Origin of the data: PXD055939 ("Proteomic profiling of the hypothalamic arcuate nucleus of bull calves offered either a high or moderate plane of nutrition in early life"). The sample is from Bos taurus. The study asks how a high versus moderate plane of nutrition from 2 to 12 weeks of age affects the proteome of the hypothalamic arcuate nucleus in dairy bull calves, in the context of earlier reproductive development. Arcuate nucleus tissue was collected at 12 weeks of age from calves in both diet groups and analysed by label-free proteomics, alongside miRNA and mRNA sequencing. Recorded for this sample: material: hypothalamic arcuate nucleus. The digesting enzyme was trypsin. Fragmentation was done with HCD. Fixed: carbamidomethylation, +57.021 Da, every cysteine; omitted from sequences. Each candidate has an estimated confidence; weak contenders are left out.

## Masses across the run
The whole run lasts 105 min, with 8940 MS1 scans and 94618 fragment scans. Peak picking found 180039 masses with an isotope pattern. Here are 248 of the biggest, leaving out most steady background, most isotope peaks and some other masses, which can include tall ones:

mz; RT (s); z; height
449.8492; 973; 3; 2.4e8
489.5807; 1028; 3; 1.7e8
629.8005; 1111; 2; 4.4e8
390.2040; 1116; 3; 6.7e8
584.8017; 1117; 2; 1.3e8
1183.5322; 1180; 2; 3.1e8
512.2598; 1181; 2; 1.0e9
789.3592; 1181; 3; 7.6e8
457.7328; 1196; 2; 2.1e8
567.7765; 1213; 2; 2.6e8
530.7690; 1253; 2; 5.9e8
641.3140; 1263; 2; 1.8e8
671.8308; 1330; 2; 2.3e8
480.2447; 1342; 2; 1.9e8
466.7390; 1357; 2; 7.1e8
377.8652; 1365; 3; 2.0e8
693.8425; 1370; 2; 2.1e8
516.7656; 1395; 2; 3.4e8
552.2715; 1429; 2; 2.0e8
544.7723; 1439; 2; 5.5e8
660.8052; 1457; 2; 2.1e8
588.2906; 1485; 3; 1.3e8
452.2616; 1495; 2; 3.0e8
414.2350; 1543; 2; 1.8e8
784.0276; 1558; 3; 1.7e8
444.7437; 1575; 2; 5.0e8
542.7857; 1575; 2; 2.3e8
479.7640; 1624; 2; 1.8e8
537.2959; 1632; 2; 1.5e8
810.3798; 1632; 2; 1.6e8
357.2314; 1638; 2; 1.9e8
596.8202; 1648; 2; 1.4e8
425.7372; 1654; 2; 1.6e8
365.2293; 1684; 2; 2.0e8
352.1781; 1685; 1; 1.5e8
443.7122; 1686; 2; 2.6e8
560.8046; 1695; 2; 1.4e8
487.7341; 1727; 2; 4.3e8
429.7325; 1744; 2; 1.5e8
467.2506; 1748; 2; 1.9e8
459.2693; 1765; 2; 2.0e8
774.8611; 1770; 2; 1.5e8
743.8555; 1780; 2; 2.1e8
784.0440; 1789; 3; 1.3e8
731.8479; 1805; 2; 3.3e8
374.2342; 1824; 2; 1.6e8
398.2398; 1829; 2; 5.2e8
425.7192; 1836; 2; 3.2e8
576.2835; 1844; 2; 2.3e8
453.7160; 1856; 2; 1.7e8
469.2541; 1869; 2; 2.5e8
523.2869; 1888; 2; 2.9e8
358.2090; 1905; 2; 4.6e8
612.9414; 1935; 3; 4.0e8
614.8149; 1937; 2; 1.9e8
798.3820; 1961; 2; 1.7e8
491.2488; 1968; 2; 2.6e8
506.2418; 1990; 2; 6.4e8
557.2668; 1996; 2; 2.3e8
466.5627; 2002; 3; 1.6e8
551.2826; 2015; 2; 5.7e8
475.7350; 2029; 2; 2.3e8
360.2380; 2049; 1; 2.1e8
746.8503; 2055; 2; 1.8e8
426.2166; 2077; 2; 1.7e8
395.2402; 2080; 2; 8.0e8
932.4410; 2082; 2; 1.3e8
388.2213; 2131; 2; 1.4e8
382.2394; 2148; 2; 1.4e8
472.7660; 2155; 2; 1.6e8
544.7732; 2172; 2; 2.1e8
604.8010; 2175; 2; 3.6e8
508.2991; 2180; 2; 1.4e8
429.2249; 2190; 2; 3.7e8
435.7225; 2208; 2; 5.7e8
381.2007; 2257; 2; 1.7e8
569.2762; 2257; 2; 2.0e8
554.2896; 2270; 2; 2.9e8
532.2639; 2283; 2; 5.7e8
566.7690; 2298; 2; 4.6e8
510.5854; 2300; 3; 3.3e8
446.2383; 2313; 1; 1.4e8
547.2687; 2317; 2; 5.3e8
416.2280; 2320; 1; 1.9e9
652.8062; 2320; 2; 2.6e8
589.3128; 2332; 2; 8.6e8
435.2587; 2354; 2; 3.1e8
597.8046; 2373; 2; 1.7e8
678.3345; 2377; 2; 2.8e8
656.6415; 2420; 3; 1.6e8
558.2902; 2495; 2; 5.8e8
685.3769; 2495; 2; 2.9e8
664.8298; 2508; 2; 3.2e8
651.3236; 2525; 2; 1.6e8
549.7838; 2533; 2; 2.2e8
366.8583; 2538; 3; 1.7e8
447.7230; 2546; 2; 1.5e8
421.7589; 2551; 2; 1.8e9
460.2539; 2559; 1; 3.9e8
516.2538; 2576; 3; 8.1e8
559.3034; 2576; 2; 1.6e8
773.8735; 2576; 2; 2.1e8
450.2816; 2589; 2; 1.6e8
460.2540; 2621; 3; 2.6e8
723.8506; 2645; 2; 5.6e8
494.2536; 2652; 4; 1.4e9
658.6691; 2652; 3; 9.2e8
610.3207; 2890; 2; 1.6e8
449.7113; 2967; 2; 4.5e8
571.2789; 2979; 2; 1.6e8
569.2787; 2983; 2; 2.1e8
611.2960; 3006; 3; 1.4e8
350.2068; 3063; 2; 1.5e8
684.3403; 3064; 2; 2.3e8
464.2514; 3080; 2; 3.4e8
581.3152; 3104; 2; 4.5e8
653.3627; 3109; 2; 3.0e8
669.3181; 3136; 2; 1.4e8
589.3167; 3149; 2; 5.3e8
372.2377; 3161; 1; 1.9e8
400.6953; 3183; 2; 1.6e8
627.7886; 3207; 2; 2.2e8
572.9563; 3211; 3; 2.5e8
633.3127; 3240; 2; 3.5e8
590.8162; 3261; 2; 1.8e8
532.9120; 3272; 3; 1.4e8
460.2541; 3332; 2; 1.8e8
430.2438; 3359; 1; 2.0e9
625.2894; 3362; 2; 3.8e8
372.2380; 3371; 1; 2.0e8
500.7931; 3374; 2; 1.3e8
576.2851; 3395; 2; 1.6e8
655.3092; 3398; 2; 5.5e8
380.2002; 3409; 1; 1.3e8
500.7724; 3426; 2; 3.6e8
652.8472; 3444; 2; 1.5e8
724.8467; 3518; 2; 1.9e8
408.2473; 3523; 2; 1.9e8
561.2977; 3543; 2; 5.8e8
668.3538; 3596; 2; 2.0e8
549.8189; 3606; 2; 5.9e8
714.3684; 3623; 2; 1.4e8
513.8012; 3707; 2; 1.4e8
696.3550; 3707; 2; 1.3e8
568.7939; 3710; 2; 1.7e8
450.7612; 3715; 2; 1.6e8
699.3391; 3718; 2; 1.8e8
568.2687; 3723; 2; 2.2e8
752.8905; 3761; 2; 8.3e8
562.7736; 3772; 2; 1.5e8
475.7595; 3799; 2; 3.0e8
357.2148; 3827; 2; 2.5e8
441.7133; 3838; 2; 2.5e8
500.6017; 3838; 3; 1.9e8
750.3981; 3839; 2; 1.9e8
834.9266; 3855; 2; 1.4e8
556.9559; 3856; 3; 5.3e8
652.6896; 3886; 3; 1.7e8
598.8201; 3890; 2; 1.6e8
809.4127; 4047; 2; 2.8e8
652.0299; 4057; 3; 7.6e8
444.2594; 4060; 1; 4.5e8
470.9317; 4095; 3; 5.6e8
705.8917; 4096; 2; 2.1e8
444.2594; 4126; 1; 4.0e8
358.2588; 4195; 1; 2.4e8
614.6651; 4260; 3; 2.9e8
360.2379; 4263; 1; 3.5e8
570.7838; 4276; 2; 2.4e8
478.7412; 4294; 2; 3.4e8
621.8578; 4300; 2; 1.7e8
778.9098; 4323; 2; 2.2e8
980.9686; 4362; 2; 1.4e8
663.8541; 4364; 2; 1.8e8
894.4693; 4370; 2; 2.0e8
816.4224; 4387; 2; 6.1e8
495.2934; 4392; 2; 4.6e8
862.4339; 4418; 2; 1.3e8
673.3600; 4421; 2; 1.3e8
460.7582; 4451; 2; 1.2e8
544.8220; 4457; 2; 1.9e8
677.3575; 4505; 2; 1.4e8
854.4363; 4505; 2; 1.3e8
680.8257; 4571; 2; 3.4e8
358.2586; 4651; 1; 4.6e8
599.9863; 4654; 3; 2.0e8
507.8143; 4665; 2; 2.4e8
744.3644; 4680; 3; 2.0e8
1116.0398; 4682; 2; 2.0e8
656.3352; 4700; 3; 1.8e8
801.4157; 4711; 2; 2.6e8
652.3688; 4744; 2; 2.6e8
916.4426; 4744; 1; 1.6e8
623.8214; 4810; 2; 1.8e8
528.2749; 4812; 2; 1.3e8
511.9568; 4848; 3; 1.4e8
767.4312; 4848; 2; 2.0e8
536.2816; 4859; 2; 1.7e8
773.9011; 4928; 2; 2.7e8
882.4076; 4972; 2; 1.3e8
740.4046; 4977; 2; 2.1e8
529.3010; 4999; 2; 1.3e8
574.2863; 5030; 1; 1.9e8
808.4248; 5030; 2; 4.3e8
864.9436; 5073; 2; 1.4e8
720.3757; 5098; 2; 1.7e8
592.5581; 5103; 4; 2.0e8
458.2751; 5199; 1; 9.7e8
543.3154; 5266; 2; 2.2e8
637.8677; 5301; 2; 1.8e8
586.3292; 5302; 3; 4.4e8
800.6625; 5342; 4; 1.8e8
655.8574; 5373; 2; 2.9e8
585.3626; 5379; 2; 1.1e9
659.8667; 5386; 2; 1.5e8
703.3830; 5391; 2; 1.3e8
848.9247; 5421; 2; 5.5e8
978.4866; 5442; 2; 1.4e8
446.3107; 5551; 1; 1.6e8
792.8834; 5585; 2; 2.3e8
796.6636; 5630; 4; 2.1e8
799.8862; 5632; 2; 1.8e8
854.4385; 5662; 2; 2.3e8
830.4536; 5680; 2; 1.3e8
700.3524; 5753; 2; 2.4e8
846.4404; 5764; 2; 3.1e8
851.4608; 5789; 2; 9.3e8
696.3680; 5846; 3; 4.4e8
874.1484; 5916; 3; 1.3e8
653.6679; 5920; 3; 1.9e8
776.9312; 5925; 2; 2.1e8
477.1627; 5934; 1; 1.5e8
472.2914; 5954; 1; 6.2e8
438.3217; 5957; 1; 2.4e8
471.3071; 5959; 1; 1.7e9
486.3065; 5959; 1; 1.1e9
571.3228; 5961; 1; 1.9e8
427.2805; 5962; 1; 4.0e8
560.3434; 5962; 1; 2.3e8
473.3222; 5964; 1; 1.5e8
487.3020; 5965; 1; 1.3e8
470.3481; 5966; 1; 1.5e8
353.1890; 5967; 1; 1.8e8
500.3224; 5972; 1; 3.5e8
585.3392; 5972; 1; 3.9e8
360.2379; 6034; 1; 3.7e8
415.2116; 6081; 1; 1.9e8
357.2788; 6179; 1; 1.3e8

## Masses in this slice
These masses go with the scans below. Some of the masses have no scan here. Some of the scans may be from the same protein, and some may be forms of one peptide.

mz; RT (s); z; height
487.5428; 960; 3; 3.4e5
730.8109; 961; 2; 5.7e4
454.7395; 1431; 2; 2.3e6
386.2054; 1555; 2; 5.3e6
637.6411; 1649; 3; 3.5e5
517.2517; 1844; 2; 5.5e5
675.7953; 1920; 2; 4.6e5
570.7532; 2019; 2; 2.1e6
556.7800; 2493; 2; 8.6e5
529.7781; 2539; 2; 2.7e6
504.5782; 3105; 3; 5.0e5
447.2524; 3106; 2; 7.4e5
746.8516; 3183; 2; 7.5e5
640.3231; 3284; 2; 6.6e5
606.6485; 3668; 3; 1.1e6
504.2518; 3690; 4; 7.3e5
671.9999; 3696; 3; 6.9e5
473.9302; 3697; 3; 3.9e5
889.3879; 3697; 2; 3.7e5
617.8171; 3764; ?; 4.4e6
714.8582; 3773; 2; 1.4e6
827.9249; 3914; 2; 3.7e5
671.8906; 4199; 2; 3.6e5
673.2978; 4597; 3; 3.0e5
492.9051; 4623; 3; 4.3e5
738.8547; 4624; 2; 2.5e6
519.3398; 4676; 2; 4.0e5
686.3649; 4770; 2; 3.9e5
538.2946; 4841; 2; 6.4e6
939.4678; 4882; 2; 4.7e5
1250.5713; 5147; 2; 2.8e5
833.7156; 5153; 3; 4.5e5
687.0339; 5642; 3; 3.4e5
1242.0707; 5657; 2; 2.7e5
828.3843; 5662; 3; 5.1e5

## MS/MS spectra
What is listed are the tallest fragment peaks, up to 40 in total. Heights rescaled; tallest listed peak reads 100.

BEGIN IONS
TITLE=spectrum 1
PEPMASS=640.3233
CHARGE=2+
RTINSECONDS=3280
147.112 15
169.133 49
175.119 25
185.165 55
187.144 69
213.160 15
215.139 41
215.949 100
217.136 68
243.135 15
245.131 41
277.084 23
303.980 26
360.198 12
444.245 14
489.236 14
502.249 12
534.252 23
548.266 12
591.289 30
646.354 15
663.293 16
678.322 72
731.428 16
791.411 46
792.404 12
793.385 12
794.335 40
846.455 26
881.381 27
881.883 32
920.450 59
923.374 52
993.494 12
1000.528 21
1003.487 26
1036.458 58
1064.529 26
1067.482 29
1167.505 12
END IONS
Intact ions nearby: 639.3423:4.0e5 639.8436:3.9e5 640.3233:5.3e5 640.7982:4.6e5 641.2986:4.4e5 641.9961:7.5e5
Annotated peaks: 175.12 y1; 591.29 y5; 678.32 y6; 791.41 y7; 920.45 y8; 1067.48 y9; 534.25 y9++; 213.16 b2; 360.20 b3; 489.24 b4; 1003.49 y9-CH4SO; 502.25 y9-CH4SO++; 185.17 a2
Sequence: LVM(ox)ELSGEMVR (confidence 0.99)
Probable second peptide in the scan: LMIEMDGTENK/2 at m/z 640.80, with 147.11 y1; 245.13 b2; 548.27 y5; 663.29 y6; 794.34 y7; 923.37 y8; 1036.46 y9; 1167.51 y10

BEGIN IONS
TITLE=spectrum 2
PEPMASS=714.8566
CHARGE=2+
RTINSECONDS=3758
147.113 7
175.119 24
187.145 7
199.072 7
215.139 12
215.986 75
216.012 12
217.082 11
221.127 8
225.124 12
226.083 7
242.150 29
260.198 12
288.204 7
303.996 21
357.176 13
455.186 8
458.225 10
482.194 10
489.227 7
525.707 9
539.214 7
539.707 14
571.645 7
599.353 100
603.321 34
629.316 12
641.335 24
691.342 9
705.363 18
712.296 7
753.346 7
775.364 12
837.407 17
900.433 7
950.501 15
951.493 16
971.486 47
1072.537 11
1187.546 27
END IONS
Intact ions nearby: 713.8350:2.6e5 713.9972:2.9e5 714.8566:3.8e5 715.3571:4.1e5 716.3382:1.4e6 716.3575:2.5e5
Annotated peaks: 147.11 y1; 260.20 y2; 603.32 y5; 775.36 y7; 971.49 y9; 1072.54 y10; 1187.55 y11; 242.15 b2; 357.18 b3; 458.23 b4; 225.12 b2-NH3
Sequence: LQDTPVGDPMDLK (confidence 0.99)

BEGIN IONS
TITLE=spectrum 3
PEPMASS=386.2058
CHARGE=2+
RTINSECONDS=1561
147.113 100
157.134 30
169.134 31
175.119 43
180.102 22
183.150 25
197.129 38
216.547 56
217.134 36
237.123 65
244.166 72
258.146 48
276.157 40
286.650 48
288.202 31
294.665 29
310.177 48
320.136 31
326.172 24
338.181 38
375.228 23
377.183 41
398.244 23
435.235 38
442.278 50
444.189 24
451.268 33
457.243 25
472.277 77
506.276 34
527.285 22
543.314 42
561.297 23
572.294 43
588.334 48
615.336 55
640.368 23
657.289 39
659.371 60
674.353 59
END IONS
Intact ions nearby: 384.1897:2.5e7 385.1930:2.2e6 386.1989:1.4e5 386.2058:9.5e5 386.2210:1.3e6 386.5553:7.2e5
Annotated peaks: 147.11 y1; 244.17 y2; 398.24 y4; 527.29 y5; 674.35 y6; 217.13 a2
Sequence: PFEGPPK (confidence 0.90)

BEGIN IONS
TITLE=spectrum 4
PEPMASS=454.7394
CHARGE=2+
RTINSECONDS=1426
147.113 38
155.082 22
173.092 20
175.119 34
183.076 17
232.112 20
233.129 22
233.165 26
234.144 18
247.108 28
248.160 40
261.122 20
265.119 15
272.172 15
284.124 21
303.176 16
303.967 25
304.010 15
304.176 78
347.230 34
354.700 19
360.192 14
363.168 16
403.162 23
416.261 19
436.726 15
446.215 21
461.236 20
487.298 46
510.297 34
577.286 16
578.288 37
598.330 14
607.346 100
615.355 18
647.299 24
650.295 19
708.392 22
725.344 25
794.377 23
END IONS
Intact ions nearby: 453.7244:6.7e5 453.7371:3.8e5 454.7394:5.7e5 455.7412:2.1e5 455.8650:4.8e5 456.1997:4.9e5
Annotated peaks: 147.11 y1; 248.16 y2; 347.23 y3; 510.30 y4; 607.35 y5; 304.18 y5++; 708.39 y6; 354.70 y6++; 183.08 b2-H2O; 284.12 b3-H2O; 173.09 a2; 233.13 internal PY-CO; 261.12 internal PY; 360.19 internal PYV; 461.24 internal TPYV
Sequence: EATPYVTK (confidence 0.99)

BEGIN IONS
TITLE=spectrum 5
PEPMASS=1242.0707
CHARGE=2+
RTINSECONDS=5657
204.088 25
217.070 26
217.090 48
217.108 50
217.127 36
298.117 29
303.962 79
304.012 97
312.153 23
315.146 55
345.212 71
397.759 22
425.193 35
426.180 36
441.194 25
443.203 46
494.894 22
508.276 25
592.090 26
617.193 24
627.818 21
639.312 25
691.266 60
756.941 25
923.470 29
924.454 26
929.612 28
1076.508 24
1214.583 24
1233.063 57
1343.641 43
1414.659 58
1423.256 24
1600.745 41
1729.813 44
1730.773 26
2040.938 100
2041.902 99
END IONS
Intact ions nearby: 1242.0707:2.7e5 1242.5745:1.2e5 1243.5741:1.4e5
Annotated peaks: 345.21 y3; 508.28 y4; 639.31 y5; 923.47 y9; 1214.58 y11; 1343.64 y12; 1414.66 y13; 1600.75 y14; 1729.81 y15; 2040.94 y18; 315.15 b2; 443.20 b3; 1076.51 y19-NH3++; 298.12 b2-NH3; 425.19 b3-H2O; 426.18 b3-NH3; 1233.06 p-H2O++; 312.15 internal PDV
Sequence: QWQPDVEWAEQYGGAVMYPTK (confidence 0.99)

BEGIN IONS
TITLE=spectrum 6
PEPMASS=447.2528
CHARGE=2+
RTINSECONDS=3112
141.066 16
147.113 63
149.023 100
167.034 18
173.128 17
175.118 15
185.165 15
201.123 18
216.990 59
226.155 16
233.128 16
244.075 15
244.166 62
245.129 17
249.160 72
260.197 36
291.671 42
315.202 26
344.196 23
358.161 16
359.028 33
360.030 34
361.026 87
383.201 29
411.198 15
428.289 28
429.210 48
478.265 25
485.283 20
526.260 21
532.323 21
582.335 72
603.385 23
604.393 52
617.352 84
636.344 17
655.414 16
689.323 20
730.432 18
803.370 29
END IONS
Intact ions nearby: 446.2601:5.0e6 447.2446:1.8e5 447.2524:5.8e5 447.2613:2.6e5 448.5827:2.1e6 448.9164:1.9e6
Annotated peaks: 147.11 y1; 260.20 y2; 617.35 y5; 730.43 y6; 249.16 a2; 358.16 internal VEE
Sequence: YLVEELK (confidence 0.80); alternatively YLVEEIK (confidence 0.15)

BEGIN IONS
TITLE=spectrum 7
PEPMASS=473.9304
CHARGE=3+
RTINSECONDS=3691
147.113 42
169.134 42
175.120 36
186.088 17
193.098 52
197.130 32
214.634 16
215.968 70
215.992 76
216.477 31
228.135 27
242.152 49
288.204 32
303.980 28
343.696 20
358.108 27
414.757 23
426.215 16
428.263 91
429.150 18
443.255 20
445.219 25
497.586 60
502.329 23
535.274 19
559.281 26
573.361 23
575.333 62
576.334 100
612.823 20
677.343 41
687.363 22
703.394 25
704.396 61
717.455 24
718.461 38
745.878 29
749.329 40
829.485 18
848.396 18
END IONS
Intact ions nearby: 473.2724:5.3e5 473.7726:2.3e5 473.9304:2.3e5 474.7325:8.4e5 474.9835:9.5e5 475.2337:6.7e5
Annotated peaks: 147.11 y1; 443.26 y8++; 535.27 b4; 445.22 b7++
Sequence: HLFHPEQLITGK (confidence 0.90)

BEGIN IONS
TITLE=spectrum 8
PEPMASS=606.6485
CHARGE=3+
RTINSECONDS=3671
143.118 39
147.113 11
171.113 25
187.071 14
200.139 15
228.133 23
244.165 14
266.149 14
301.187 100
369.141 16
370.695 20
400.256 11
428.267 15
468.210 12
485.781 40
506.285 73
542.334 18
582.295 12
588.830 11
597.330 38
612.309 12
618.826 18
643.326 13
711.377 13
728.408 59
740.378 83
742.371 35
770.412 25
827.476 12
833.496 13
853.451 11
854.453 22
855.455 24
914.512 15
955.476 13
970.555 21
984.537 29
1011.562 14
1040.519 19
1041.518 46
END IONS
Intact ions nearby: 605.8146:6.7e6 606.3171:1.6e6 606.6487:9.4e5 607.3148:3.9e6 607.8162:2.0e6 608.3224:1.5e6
Annotated peaks: 643.33 y5; 740.38 y6; 370.70 y6++; 955.48 y8; 618.83 y11++; 171.11 b2; 582.30 b7; 143.12 a2
Sequence: LGAGAPDPLASQPPSFHR (confidence 0.90)
Probable second peptide in the scan: DSPSVWAAVPGK/2 at m/z 607.31, with 147.11 y1; 301.19 y3; 400.26 y4; 728.41 y7; 827.48 y8; 914.51 y9; 1011.56 y10

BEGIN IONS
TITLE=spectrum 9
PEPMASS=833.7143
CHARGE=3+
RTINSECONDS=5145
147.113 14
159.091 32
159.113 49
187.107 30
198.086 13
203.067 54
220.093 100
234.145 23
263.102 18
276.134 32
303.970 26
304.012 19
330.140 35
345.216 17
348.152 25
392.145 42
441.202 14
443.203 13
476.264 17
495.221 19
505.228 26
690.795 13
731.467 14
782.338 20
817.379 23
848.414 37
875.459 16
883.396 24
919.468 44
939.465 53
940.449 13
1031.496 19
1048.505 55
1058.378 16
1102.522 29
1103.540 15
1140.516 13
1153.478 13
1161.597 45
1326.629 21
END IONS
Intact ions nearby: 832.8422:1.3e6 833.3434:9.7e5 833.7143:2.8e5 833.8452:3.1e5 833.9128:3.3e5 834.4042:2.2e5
Relative to scan 5, this peptide measures about 15.99 Da heavier. Recurring here: that scan's b3 and y3. Moved by the same mass: scan 5's y9 to 939.47.
Annotated peaks: 147.11 y1; 345.22 y3; 939.47 y9; 1102.52 y10; 443.20 b3; 883.40 b7; 1140.52 b9; 875.46 y9-CH4SO; 159.09 Imm-W
Sequence: QWQPDVEWAEQYGGAVM(ox)YPTK (confidence 0.90)

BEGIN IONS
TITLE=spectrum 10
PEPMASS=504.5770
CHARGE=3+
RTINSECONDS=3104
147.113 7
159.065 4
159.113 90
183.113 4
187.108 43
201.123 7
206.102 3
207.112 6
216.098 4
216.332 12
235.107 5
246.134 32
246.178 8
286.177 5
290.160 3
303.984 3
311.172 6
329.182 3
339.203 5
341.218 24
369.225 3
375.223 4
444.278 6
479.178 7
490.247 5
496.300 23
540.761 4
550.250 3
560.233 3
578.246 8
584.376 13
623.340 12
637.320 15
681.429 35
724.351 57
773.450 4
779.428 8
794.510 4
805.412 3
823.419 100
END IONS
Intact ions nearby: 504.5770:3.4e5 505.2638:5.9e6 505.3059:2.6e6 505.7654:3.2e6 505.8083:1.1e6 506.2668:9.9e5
Annotated peaks: -
Sequence: no confident match

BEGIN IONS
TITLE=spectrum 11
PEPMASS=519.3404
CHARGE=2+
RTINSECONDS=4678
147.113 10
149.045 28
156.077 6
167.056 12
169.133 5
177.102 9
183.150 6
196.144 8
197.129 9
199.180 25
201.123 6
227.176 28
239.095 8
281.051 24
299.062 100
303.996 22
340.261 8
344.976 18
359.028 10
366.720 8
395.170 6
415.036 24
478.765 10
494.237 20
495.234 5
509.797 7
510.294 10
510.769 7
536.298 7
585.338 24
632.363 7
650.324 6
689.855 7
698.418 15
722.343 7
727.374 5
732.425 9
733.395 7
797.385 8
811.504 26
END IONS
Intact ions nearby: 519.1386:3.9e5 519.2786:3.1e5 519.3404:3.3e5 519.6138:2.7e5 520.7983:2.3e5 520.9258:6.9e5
Annotated peaks: 147.11 y1; 585.34 y7; 698.42 y8; 811.50 y9; 227.18 b2; 340.26 b3; 199.18 a2
Sequence: ILLLGPVGAGK (confidence 0.90)

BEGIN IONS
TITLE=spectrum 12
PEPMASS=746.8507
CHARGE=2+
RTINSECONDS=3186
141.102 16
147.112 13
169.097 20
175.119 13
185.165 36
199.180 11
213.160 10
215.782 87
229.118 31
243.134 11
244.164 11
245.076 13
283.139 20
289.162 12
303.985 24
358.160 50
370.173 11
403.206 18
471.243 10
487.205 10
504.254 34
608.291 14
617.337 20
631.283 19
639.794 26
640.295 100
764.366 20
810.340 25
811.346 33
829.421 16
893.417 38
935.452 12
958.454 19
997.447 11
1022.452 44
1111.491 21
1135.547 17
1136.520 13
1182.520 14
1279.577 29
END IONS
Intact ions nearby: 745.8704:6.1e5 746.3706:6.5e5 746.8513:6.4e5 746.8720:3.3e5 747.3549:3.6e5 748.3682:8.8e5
Annotated peaks: 175.12 y1; 289.16 y2; 403.21 y3; 504.25 y4; 617.34 y5; 764.37 y6; 893.42 y7; 1022.45 y8; 1135.55 y9; 229.12 b2; 358.16 b3; 471.24 b4; 829.42 y7-CH4SO; 958.45 y8-CH4SO; 487.21 internal DELE
Sequence: IDELEEM(ox)LTNNR (confidence 0.99)

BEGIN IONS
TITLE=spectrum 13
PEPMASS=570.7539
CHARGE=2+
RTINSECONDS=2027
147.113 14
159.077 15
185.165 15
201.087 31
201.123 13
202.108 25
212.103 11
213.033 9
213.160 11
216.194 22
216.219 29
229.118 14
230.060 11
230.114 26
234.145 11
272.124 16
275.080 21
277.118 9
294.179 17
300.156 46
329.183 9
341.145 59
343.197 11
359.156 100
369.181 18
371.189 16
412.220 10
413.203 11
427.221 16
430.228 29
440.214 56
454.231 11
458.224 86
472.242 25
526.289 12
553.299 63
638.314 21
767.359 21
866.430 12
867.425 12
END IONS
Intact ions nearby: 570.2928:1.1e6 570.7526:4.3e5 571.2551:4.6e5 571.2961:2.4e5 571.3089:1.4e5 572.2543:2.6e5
Annotated peaks: 147.11 y1; 294.18 y2; 638.31 y6; 866.43 y8; 275.08 b2
Sequence: NCLDGATDFK (confidence 0.90)

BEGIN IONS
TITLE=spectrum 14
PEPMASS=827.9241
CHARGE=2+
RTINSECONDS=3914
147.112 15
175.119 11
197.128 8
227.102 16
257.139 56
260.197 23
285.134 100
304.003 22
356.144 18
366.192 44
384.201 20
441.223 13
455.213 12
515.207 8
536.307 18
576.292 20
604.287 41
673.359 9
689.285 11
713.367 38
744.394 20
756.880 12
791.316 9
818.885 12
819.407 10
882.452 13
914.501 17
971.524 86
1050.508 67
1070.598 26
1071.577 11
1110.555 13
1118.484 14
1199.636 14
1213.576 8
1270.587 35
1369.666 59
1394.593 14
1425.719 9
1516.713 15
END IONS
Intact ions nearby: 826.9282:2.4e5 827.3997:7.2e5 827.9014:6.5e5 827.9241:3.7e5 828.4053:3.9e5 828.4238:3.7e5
Annotated peaks: 175.12 y1; 673.36 y5; 744.39 y6; 914.50 y8; 971.52 y9; 1070.60 y10; 1199.64 y11; 1425.72 y13; 713.37 y13++; 756.88 y14++; 1110.56 b12; 819.41 p-NH3++; 356.14 internal PEE; 455.21 internal PEEV
Sequence: AASPEEVGGLAQELQR (confidence 0.99)
Probable second peptide in the scan: HFVGYPTNSDFELK/2 at m/z 827.40, with 147.11 y1; 260.20 y2; 285.13 b2; 384.20 b3; 441.22 b4; 536.31 y4; 604.29 b5; 1050.51 y9; 1118.48 b10; 1213.58 y10; 1270.59 y11; 1369.67 y12; 1394.59 b12

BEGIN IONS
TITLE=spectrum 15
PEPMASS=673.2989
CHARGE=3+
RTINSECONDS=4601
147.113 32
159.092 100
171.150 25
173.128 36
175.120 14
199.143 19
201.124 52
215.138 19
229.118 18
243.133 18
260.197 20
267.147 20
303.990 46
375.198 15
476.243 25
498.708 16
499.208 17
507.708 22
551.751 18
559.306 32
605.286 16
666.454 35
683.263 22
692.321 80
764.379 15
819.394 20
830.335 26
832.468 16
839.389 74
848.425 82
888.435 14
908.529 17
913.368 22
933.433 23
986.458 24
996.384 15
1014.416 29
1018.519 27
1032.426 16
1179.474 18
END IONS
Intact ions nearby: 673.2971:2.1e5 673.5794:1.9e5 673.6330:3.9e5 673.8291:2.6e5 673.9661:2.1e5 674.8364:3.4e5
Annotated peaks: 147.11 y1; 375.20 y4; 476.24 y5; 605.29 y6; 692.32 y7; 839.39 y8; 986.46 y9; 683.26 b6; 830.34 b7; 1032.43 b9; 913.37 b8-H2O; 1014.42 b9-H2O; 507.71 b9-H2O++
Sequence: IHDDDSFTTFFSETGNGK (confidence 0.98)

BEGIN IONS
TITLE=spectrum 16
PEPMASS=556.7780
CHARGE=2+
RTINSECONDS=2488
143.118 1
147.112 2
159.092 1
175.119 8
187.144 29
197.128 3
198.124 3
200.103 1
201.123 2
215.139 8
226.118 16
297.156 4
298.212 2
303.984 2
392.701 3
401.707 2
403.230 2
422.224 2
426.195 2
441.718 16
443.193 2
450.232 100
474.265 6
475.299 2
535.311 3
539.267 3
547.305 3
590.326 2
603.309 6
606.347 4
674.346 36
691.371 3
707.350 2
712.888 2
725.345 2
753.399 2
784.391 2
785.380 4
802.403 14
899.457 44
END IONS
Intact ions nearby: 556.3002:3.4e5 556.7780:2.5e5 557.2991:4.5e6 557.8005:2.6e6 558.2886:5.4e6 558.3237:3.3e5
Annotated peaks: 147.11 y1; 422.22 y4; 535.31 y5; 606.35 y6
Sequence: EETFALSSTK (confidence 0.90)
Probable second peptide in the scan: TLPQAEALDR/2 at m/z 557.30, with 175.12 y1; 215.14 b2; 403.23 y3; 474.27 y4; 603.31 y5; 674.35 y6; 802.40 y7; 899.46 y8

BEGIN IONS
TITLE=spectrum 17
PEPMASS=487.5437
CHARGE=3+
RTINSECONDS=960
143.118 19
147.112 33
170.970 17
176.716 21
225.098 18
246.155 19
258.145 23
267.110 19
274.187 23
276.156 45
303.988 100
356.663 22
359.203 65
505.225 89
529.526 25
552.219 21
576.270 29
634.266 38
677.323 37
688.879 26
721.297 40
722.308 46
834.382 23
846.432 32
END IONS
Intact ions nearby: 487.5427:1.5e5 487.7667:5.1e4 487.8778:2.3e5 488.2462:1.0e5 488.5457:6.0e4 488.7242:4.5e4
Annotated peaks: 147.11 y1; 276.16 y2; 505.23 y5; 634.27 y6; 721.30 y7; 834.38 y8; 258.15 y2-H2O; 722.31 b7-H2O; 225.10 internal SH; 267.11 internal HE
Sequence: GSESHELSEGGDEK (confidence 0.90)

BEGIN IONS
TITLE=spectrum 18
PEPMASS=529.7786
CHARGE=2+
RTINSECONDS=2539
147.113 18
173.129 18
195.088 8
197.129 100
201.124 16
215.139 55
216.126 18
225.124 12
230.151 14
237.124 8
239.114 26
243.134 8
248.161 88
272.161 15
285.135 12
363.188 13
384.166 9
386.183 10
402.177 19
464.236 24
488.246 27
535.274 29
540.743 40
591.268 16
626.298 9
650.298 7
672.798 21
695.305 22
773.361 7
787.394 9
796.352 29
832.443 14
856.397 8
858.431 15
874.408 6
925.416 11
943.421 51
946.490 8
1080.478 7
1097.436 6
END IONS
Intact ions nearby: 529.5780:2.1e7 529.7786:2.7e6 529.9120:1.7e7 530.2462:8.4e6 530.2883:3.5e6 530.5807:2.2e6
Annotated peaks: 488.25 y4; 787.39 y7; 858.43 y8; 201.12 b2; 272.16 b3; 173.13 a2
Sequence: SLALADPESR (confidence 0.90)
Probable second peptide in the scan: EIYTHFTCATDTK/3 at m/z 529.58, with 147.11 y1; 243.13 b2; 248.16 y2; 363.19 y3; 464.24 y4; 535.27 y5; 695.31 y6; 796.35 y7; 943.42 y8; 1080.48 y9

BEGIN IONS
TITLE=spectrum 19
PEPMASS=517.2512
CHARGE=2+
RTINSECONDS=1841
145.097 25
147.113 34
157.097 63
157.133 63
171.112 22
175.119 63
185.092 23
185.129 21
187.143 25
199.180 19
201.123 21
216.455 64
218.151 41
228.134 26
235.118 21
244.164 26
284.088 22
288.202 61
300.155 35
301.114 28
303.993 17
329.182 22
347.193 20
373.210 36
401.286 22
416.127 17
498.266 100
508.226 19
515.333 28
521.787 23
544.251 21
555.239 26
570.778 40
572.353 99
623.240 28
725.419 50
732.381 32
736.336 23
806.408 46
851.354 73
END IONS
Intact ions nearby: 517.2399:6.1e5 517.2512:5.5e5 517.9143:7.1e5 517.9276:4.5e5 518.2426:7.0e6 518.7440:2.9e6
Annotated peaks: 175.12 y1; 498.27 y4; 145.10 a2
Sequence: TAFTDPPER (confidence 0.90)

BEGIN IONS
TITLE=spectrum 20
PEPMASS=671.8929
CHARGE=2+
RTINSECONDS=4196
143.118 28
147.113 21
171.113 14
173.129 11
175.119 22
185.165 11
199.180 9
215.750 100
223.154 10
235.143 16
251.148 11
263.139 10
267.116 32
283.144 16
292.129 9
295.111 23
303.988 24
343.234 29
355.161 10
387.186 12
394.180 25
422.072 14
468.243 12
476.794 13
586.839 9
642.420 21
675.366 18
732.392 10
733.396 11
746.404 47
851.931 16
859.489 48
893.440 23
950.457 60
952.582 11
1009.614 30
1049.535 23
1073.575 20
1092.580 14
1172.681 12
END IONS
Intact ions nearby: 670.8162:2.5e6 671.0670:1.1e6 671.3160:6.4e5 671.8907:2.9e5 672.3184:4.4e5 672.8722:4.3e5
Annotated peaks: 147.11 y1; 343.23 y3; 642.42 y6; 952.58 y9; 476.79 y9++; 586.84 y11++; 171.11 b2; 143.12 a2
Sequence: AVYGPNVISVPVK (confidence 0.99)
Probable second peptide in the scan: ASIDVIAATENIK/2 at m/z 672.87, with 387.19 b4; 675.37 y6; 746.40 y7; 859.49 y8

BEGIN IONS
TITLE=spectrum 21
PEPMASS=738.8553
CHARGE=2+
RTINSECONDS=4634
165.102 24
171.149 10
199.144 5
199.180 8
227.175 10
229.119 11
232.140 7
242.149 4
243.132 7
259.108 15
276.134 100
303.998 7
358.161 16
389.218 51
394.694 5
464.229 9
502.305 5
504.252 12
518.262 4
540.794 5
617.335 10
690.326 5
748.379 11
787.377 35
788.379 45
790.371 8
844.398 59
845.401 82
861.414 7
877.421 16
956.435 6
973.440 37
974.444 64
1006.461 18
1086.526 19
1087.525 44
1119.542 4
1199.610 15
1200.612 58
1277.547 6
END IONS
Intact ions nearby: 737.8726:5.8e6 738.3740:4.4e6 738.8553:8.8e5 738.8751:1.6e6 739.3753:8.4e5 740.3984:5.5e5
Relative to scan 12, this peptide measures about 15.99 Da lighter. Recurring here: scan 12's b2, b3, y4 and y5. Moved by the same mass: scan 12's y6 to 748.38, y7 to 877.42, y8 to 1006.46, y9 to 1119.54.
Annotated peaks: 504.25 y4; 617.34 y5; 748.38 y6; 877.42 y7; 1006.46 y8; 1119.54 y9; 229.12 b2; 358.16 b3; 973.44 b8
Sequence: IDELEEMLTNNR (confidence 0.99)
Probable second peptide in the scan: FQLLEGPPETMGR/2 at m/z 737.87, with 232.14 y2; 276.13 b2; 389.22 b3; 464.23 y4; 502.31 b4; 690.33 y6; 787.38 y7; 844.40 y8; 1086.53 y10; 1199.61 y11

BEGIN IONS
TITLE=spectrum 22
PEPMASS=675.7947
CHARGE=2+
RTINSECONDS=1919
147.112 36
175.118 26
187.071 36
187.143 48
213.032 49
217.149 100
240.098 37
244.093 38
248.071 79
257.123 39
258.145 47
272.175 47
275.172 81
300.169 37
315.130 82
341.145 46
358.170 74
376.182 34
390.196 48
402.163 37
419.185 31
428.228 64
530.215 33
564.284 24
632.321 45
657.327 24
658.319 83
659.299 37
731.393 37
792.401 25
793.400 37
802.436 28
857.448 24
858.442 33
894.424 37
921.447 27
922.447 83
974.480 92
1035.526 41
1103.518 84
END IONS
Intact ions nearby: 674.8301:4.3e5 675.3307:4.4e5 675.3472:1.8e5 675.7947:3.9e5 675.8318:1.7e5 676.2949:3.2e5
Annotated peaks: 147.11 y1; 632.32 y5; 731.39 y6; 802.44 y7; 974.48 y9; 1103.52 y10; 248.07 b2; 244.09 internal GDA
Sequence: SCEGDAVQEDLK (confidence 0.99)

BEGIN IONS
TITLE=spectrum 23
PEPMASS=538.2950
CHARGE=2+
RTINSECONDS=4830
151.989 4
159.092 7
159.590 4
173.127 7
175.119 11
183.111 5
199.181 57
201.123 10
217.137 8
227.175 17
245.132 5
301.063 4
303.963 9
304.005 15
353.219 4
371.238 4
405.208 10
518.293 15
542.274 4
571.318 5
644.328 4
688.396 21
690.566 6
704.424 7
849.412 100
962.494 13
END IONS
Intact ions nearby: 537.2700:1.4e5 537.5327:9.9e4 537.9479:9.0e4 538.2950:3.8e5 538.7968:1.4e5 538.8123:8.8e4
Annotated peaks: -
Sequence: no reliable match

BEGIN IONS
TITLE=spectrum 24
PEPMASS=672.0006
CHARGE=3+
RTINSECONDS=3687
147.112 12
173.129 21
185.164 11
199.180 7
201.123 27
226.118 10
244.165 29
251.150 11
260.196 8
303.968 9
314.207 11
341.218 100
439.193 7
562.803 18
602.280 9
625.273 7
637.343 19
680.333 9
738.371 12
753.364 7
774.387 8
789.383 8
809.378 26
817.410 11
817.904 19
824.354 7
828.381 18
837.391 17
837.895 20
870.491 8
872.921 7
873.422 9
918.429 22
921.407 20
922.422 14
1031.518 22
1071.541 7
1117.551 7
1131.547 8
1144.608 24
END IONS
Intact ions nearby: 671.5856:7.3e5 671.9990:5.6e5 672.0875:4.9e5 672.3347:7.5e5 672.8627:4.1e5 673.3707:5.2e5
Annotated peaks: 147.11 y1; 244.17 y2; 341.22 y3; 439.19 b4; 625.27 b5; 753.36 b6; 837.39 b14++; 828.38 b14-H2O++; 837.90 b14++ 13C
Sequence: ETAHWKPPPWNDVDPPK (confidence 0.90)

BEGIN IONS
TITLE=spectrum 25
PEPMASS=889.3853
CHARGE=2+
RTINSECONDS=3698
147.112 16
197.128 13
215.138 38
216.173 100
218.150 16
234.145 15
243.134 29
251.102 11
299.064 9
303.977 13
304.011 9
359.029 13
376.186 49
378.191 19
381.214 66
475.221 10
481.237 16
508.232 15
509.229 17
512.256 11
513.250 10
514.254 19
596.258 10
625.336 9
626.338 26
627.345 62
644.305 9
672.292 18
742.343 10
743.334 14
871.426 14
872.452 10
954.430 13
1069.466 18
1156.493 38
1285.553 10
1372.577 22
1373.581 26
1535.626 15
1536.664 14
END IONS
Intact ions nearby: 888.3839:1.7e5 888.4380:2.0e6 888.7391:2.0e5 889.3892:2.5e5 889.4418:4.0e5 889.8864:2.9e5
Annotated peaks: 147.11 y1; 234.15 y2; 954.43 y8; 1069.47 y9; 1156.49 y10; 1285.55 y11; 1372.58 y12; 1535.63 y13; 243.13 b2; 475.22 b4-H2O; 215.14 a2; 1373.58 y12 13C
Sequence: ELYSESDDTFDEISK (confidence 0.99)

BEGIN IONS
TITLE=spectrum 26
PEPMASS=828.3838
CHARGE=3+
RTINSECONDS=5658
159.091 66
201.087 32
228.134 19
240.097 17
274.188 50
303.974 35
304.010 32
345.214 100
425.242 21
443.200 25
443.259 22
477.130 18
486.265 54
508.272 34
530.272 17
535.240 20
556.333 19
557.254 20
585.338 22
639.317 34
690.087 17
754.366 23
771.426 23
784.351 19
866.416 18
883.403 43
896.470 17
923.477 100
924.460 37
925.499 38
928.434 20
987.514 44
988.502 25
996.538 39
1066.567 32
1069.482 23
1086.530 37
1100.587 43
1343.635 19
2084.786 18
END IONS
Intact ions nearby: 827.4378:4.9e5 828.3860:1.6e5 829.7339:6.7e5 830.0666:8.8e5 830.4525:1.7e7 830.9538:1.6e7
The same neutral mass as scan 5, at another charge and at about the same time. The peaks in common include that scan's b3, y3, y4, y5, y9 and y12.
Annotated peaks: 345.21 y3; 508.27 y4; 639.32 y5; 923.48 y9; 1086.53 y10; 1343.64 y12; 443.20 b3; 754.37 b6; 883.40 b7; 1069.48 b8; 228.13 internal GAV; 159.09 Imm-W
Sequence: QWQPDVEWAEQYGGAVMYPTK (confidence 0.99)
Probable second peptide in the scan: LISEILSESVVPDVR/2 at m/z 828.47, with 274.19 y2; 486.27 y4; 556.33 b5; 585.34 y5; 987.51 y9

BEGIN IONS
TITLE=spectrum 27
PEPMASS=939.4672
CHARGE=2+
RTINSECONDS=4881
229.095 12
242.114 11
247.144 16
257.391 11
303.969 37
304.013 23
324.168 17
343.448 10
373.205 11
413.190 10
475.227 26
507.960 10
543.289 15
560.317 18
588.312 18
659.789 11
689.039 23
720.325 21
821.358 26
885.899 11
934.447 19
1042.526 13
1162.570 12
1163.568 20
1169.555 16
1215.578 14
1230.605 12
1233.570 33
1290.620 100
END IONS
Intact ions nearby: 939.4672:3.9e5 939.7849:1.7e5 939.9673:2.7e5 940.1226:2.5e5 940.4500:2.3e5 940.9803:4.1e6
Annotated peaks: 720.33 y7; 821.36 y8; 934.45 y9; 1162.57 y11; 1290.62 y13; 247.14 b2; 475.23 b4; 588.31 b5; 1215.58 y12-H2O; 560.32 a5
Sequence: VFNNIGADLLTGGESENK (confidence 0.90)

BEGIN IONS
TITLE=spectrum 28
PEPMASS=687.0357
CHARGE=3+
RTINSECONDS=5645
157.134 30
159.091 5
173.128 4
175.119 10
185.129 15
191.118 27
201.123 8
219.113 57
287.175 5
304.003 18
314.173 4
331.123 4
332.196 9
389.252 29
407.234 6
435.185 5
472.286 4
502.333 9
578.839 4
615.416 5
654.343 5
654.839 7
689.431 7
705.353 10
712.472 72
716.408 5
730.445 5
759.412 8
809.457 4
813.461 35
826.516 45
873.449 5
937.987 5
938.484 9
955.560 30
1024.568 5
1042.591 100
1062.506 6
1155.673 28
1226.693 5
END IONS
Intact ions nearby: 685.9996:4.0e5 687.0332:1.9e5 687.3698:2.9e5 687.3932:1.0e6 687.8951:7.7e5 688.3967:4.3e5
Annotated peaks: 175.12 y1; 472.29 y4; 716.41 y6; 813.46 y7; 407.23 y7++; 654.34 y11++; 759.41 y13++; 873.45 y15++; 937.99 y16++; 185.13 b2; 314.17 b3; 157.13 a2; 654.84 y11++ 13C; 938.48 y16++ 13C
Sequence: ALEEVPIHIEDPPFPSIR (confidence 0.90)
Probable second peptide in the scan: FAISENPLITLR/2 at m/z 687.39, with 219.11 b2; 332.20 b3; 389.25 y3; 502.33 y4; 615.42 y5; 712.47 y6; 826.52 y7; 955.56 y8; 1042.59 y9; 1155.67 y10

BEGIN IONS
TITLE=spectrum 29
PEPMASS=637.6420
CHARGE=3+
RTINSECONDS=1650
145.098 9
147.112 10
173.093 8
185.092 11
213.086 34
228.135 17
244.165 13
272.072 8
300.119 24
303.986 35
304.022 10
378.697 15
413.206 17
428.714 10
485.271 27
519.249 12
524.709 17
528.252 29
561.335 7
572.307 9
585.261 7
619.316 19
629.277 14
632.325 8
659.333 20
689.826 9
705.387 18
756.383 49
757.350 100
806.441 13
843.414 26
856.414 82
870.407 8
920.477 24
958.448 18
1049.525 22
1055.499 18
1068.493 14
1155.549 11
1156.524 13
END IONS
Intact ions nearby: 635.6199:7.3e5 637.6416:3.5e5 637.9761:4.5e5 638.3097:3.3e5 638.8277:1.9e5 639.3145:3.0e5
Annotated peaks: 147.11 y1; 244.17 y2; 485.27 y5; 572.31 y6; 659.33 y7; 756.38 y8; 378.70 y8++; 843.41 y9; 958.45 y10; 1055.50 y11; 528.25 y11++; 173.09 b2; 757.35 b7; 856.41 b8; 428.71 b8++; 1068.49 b10; 413.21 y9-H2O++; 519.25 y11-H2O++; 145.10 a2; 185.09 internal SP; 213.09 internal PD; 300.12 internal PDS
Sequence: TASRPEDVPDSPSSPGSPK (confidence 0.99)

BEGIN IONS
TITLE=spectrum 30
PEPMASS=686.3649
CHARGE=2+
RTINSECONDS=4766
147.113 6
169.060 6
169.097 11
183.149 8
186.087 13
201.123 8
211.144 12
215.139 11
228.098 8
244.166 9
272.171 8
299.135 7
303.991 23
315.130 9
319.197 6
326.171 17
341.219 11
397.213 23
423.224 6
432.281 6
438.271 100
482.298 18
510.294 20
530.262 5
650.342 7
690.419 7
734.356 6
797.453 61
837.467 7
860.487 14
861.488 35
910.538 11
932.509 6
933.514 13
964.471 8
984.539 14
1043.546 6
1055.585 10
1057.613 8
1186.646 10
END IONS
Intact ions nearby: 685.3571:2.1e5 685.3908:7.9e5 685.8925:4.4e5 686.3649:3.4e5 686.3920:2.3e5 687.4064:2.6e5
Annotated peaks: 272.17 y2; 797.45 y7; 910.54 y8; 1057.61 y9; 1186.65 y10; 186.09 b2; 315.13 b3; 169.06 b2-NH3
Sequence: GQEFLPLVSEPR (confidence 0.90)
Probable second peptide in the scan: APLDIPIPDPPPK/2 at m/z 685.39, with 147.11 y1; 169.10 b2; 244.17 y2; 341.22 y3; 438.27 y4; 510.29 b5; 860.49 y8; 932.51 b9

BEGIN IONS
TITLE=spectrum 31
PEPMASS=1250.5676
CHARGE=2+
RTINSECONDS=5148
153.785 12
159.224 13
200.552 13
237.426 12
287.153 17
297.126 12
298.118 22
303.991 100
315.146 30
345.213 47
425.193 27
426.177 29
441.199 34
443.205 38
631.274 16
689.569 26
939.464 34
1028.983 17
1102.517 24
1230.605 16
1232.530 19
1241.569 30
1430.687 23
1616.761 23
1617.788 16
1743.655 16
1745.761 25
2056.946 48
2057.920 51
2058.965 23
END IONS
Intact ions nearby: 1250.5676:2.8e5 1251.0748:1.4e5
Annotated peaks: 345.21 y3; 939.46 y9; 1102.52 y10; 1230.61 y11; 1430.69 y13; 1616.76 y14; 2056.95 y18; 1028.98 y18++; 315.15 b2; 443.21 b3; 1745.76 b15; 298.12 b2-NH3; 425.19 b3-H2O; 426.18 b3-NH3; 287.15 a2; 1241.57 p-NH3++; 441.20 internal PDVE
Sequence: QWQPDVEWAEQYGGAVM(ox)YPTK as its M+1 isotope (confidence 0.90)

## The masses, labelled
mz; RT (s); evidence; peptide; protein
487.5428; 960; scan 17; GSESHELSEGGDEK; CARMIL1
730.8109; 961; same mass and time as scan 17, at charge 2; GSESHELSEGGDEK; CARMIL1
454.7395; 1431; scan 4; EATPYVTK; SNTB1
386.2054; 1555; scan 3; PFEGPPK; CD74
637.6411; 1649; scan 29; TASRPEDVPDSPSSPGSPK; CARMIL1
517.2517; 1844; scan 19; TAFTDPPER; SNTB1
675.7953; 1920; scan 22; SCEGDAVQEDLK; CARMIL1
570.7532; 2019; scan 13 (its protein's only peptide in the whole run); NCLDGATDFK; NSMAF (rests on one peptide)
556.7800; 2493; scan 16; EETFALSSTK; COPG2
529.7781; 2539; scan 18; SLALADPESR; SNTB1
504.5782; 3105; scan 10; unknown; -
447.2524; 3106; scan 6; YLVEELK (I or L uncertain); CSAD
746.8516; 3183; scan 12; IDELEEM(ox)LTNNR; NDUFS2
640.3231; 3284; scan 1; LVM(ox)ELSGEMVR; NDUFS2
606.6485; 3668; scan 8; LGAGAPDPLASQPPSFHR; SNTB1
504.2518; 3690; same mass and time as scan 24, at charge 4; ETAHWKPPPWNDVDPPK; NDUFS2
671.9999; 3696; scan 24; ETAHWKPPPWNDVDPPK; NDUFS2
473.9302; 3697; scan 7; HLFHPEQLITGK; TUBA8
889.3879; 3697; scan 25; ELYSESDDTFDEISK; MMRN2
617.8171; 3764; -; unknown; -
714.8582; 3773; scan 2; LQDTPVGDPMDLK; ATP13A2
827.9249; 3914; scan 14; AASPEEVGGLAQELQR; MMRN2
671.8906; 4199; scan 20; AVYGPNVISVPVK; ATP13A2
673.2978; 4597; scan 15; IHDDDSFTTFFSETGNGK; TUBA8
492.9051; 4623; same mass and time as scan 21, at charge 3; IDELEEMLTNNR; NDUFS2
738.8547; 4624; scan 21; IDELEEMLTNNR; NDUFS2
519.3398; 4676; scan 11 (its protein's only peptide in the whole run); ILLLGPVGAGK; IFI44 (rests on one peptide)
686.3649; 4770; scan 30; GQEFLPLVSEPR; ATP13A2
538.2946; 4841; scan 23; unknown; -
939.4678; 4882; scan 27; VFNNIGADLLTGGESENK; SCYL2
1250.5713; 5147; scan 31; QWQPDVEWAEQYGGAVM(ox)YPTK as its M+1 isotope; NDUFS2
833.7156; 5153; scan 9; QWQPDVEWAEQYGGAVM(ox)YPTK; NDUFS2
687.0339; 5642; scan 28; ALEEVPIHIEDPPFPSIR; CARMIL1
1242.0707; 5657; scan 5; QWQPDVEWAEQYGGAVMYPTK; NDUFS2
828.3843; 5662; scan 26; QWQPDVEWAEQYGGAVMYPTK; NDUFS2

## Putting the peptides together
- Scans 1, 5, 9, 12, 21, 24, 26 and 31: 4 peptides of NADH dehydrogenase [ubiquinone] iron-sulfur protein 2, mitochondrial (NDUFS2, P17694). These scans cover residues 36-73, 97-107 and 255-266 of its 463 residues.
- Scans 2, 20 and 30: 3 peptides of Polyamine-transporting ATPase 13A2 (ATP13A2, F1MF00). These scans cover residues 208-220, 526-537 and 557-569 of its 1191 residues.
- Scans 4, 8, 18 and 19: 4 peptides of Syntrophin beta 1 (SNTB1, F1MDV3). These scans cover residues 75-83, 178-185, 204-221 and 236-245 of its 520 residues.
- Scans 7 and 15: 2 peptides of Tubulin alpha-8 chain (TUBA8, Q2HJB8). These scans cover residues 43-60 and 85-96 of its 449 residues.
- Scans 14 and 25: 2 peptides of Multimerin-2 (MMRN2, E1BJW3). These scans cover residues 411-425 and 680-695 of its 932 residues.
- Scans 17, 22, 28 and 29: 4 peptides of Capping protein regulator and myosin 1 linker 1 (CARMIL1, A0AAA9SUW9). These scans cover residues 707-718, 945-962, 1046-1059 and 1276-1294 of its 1422 residues.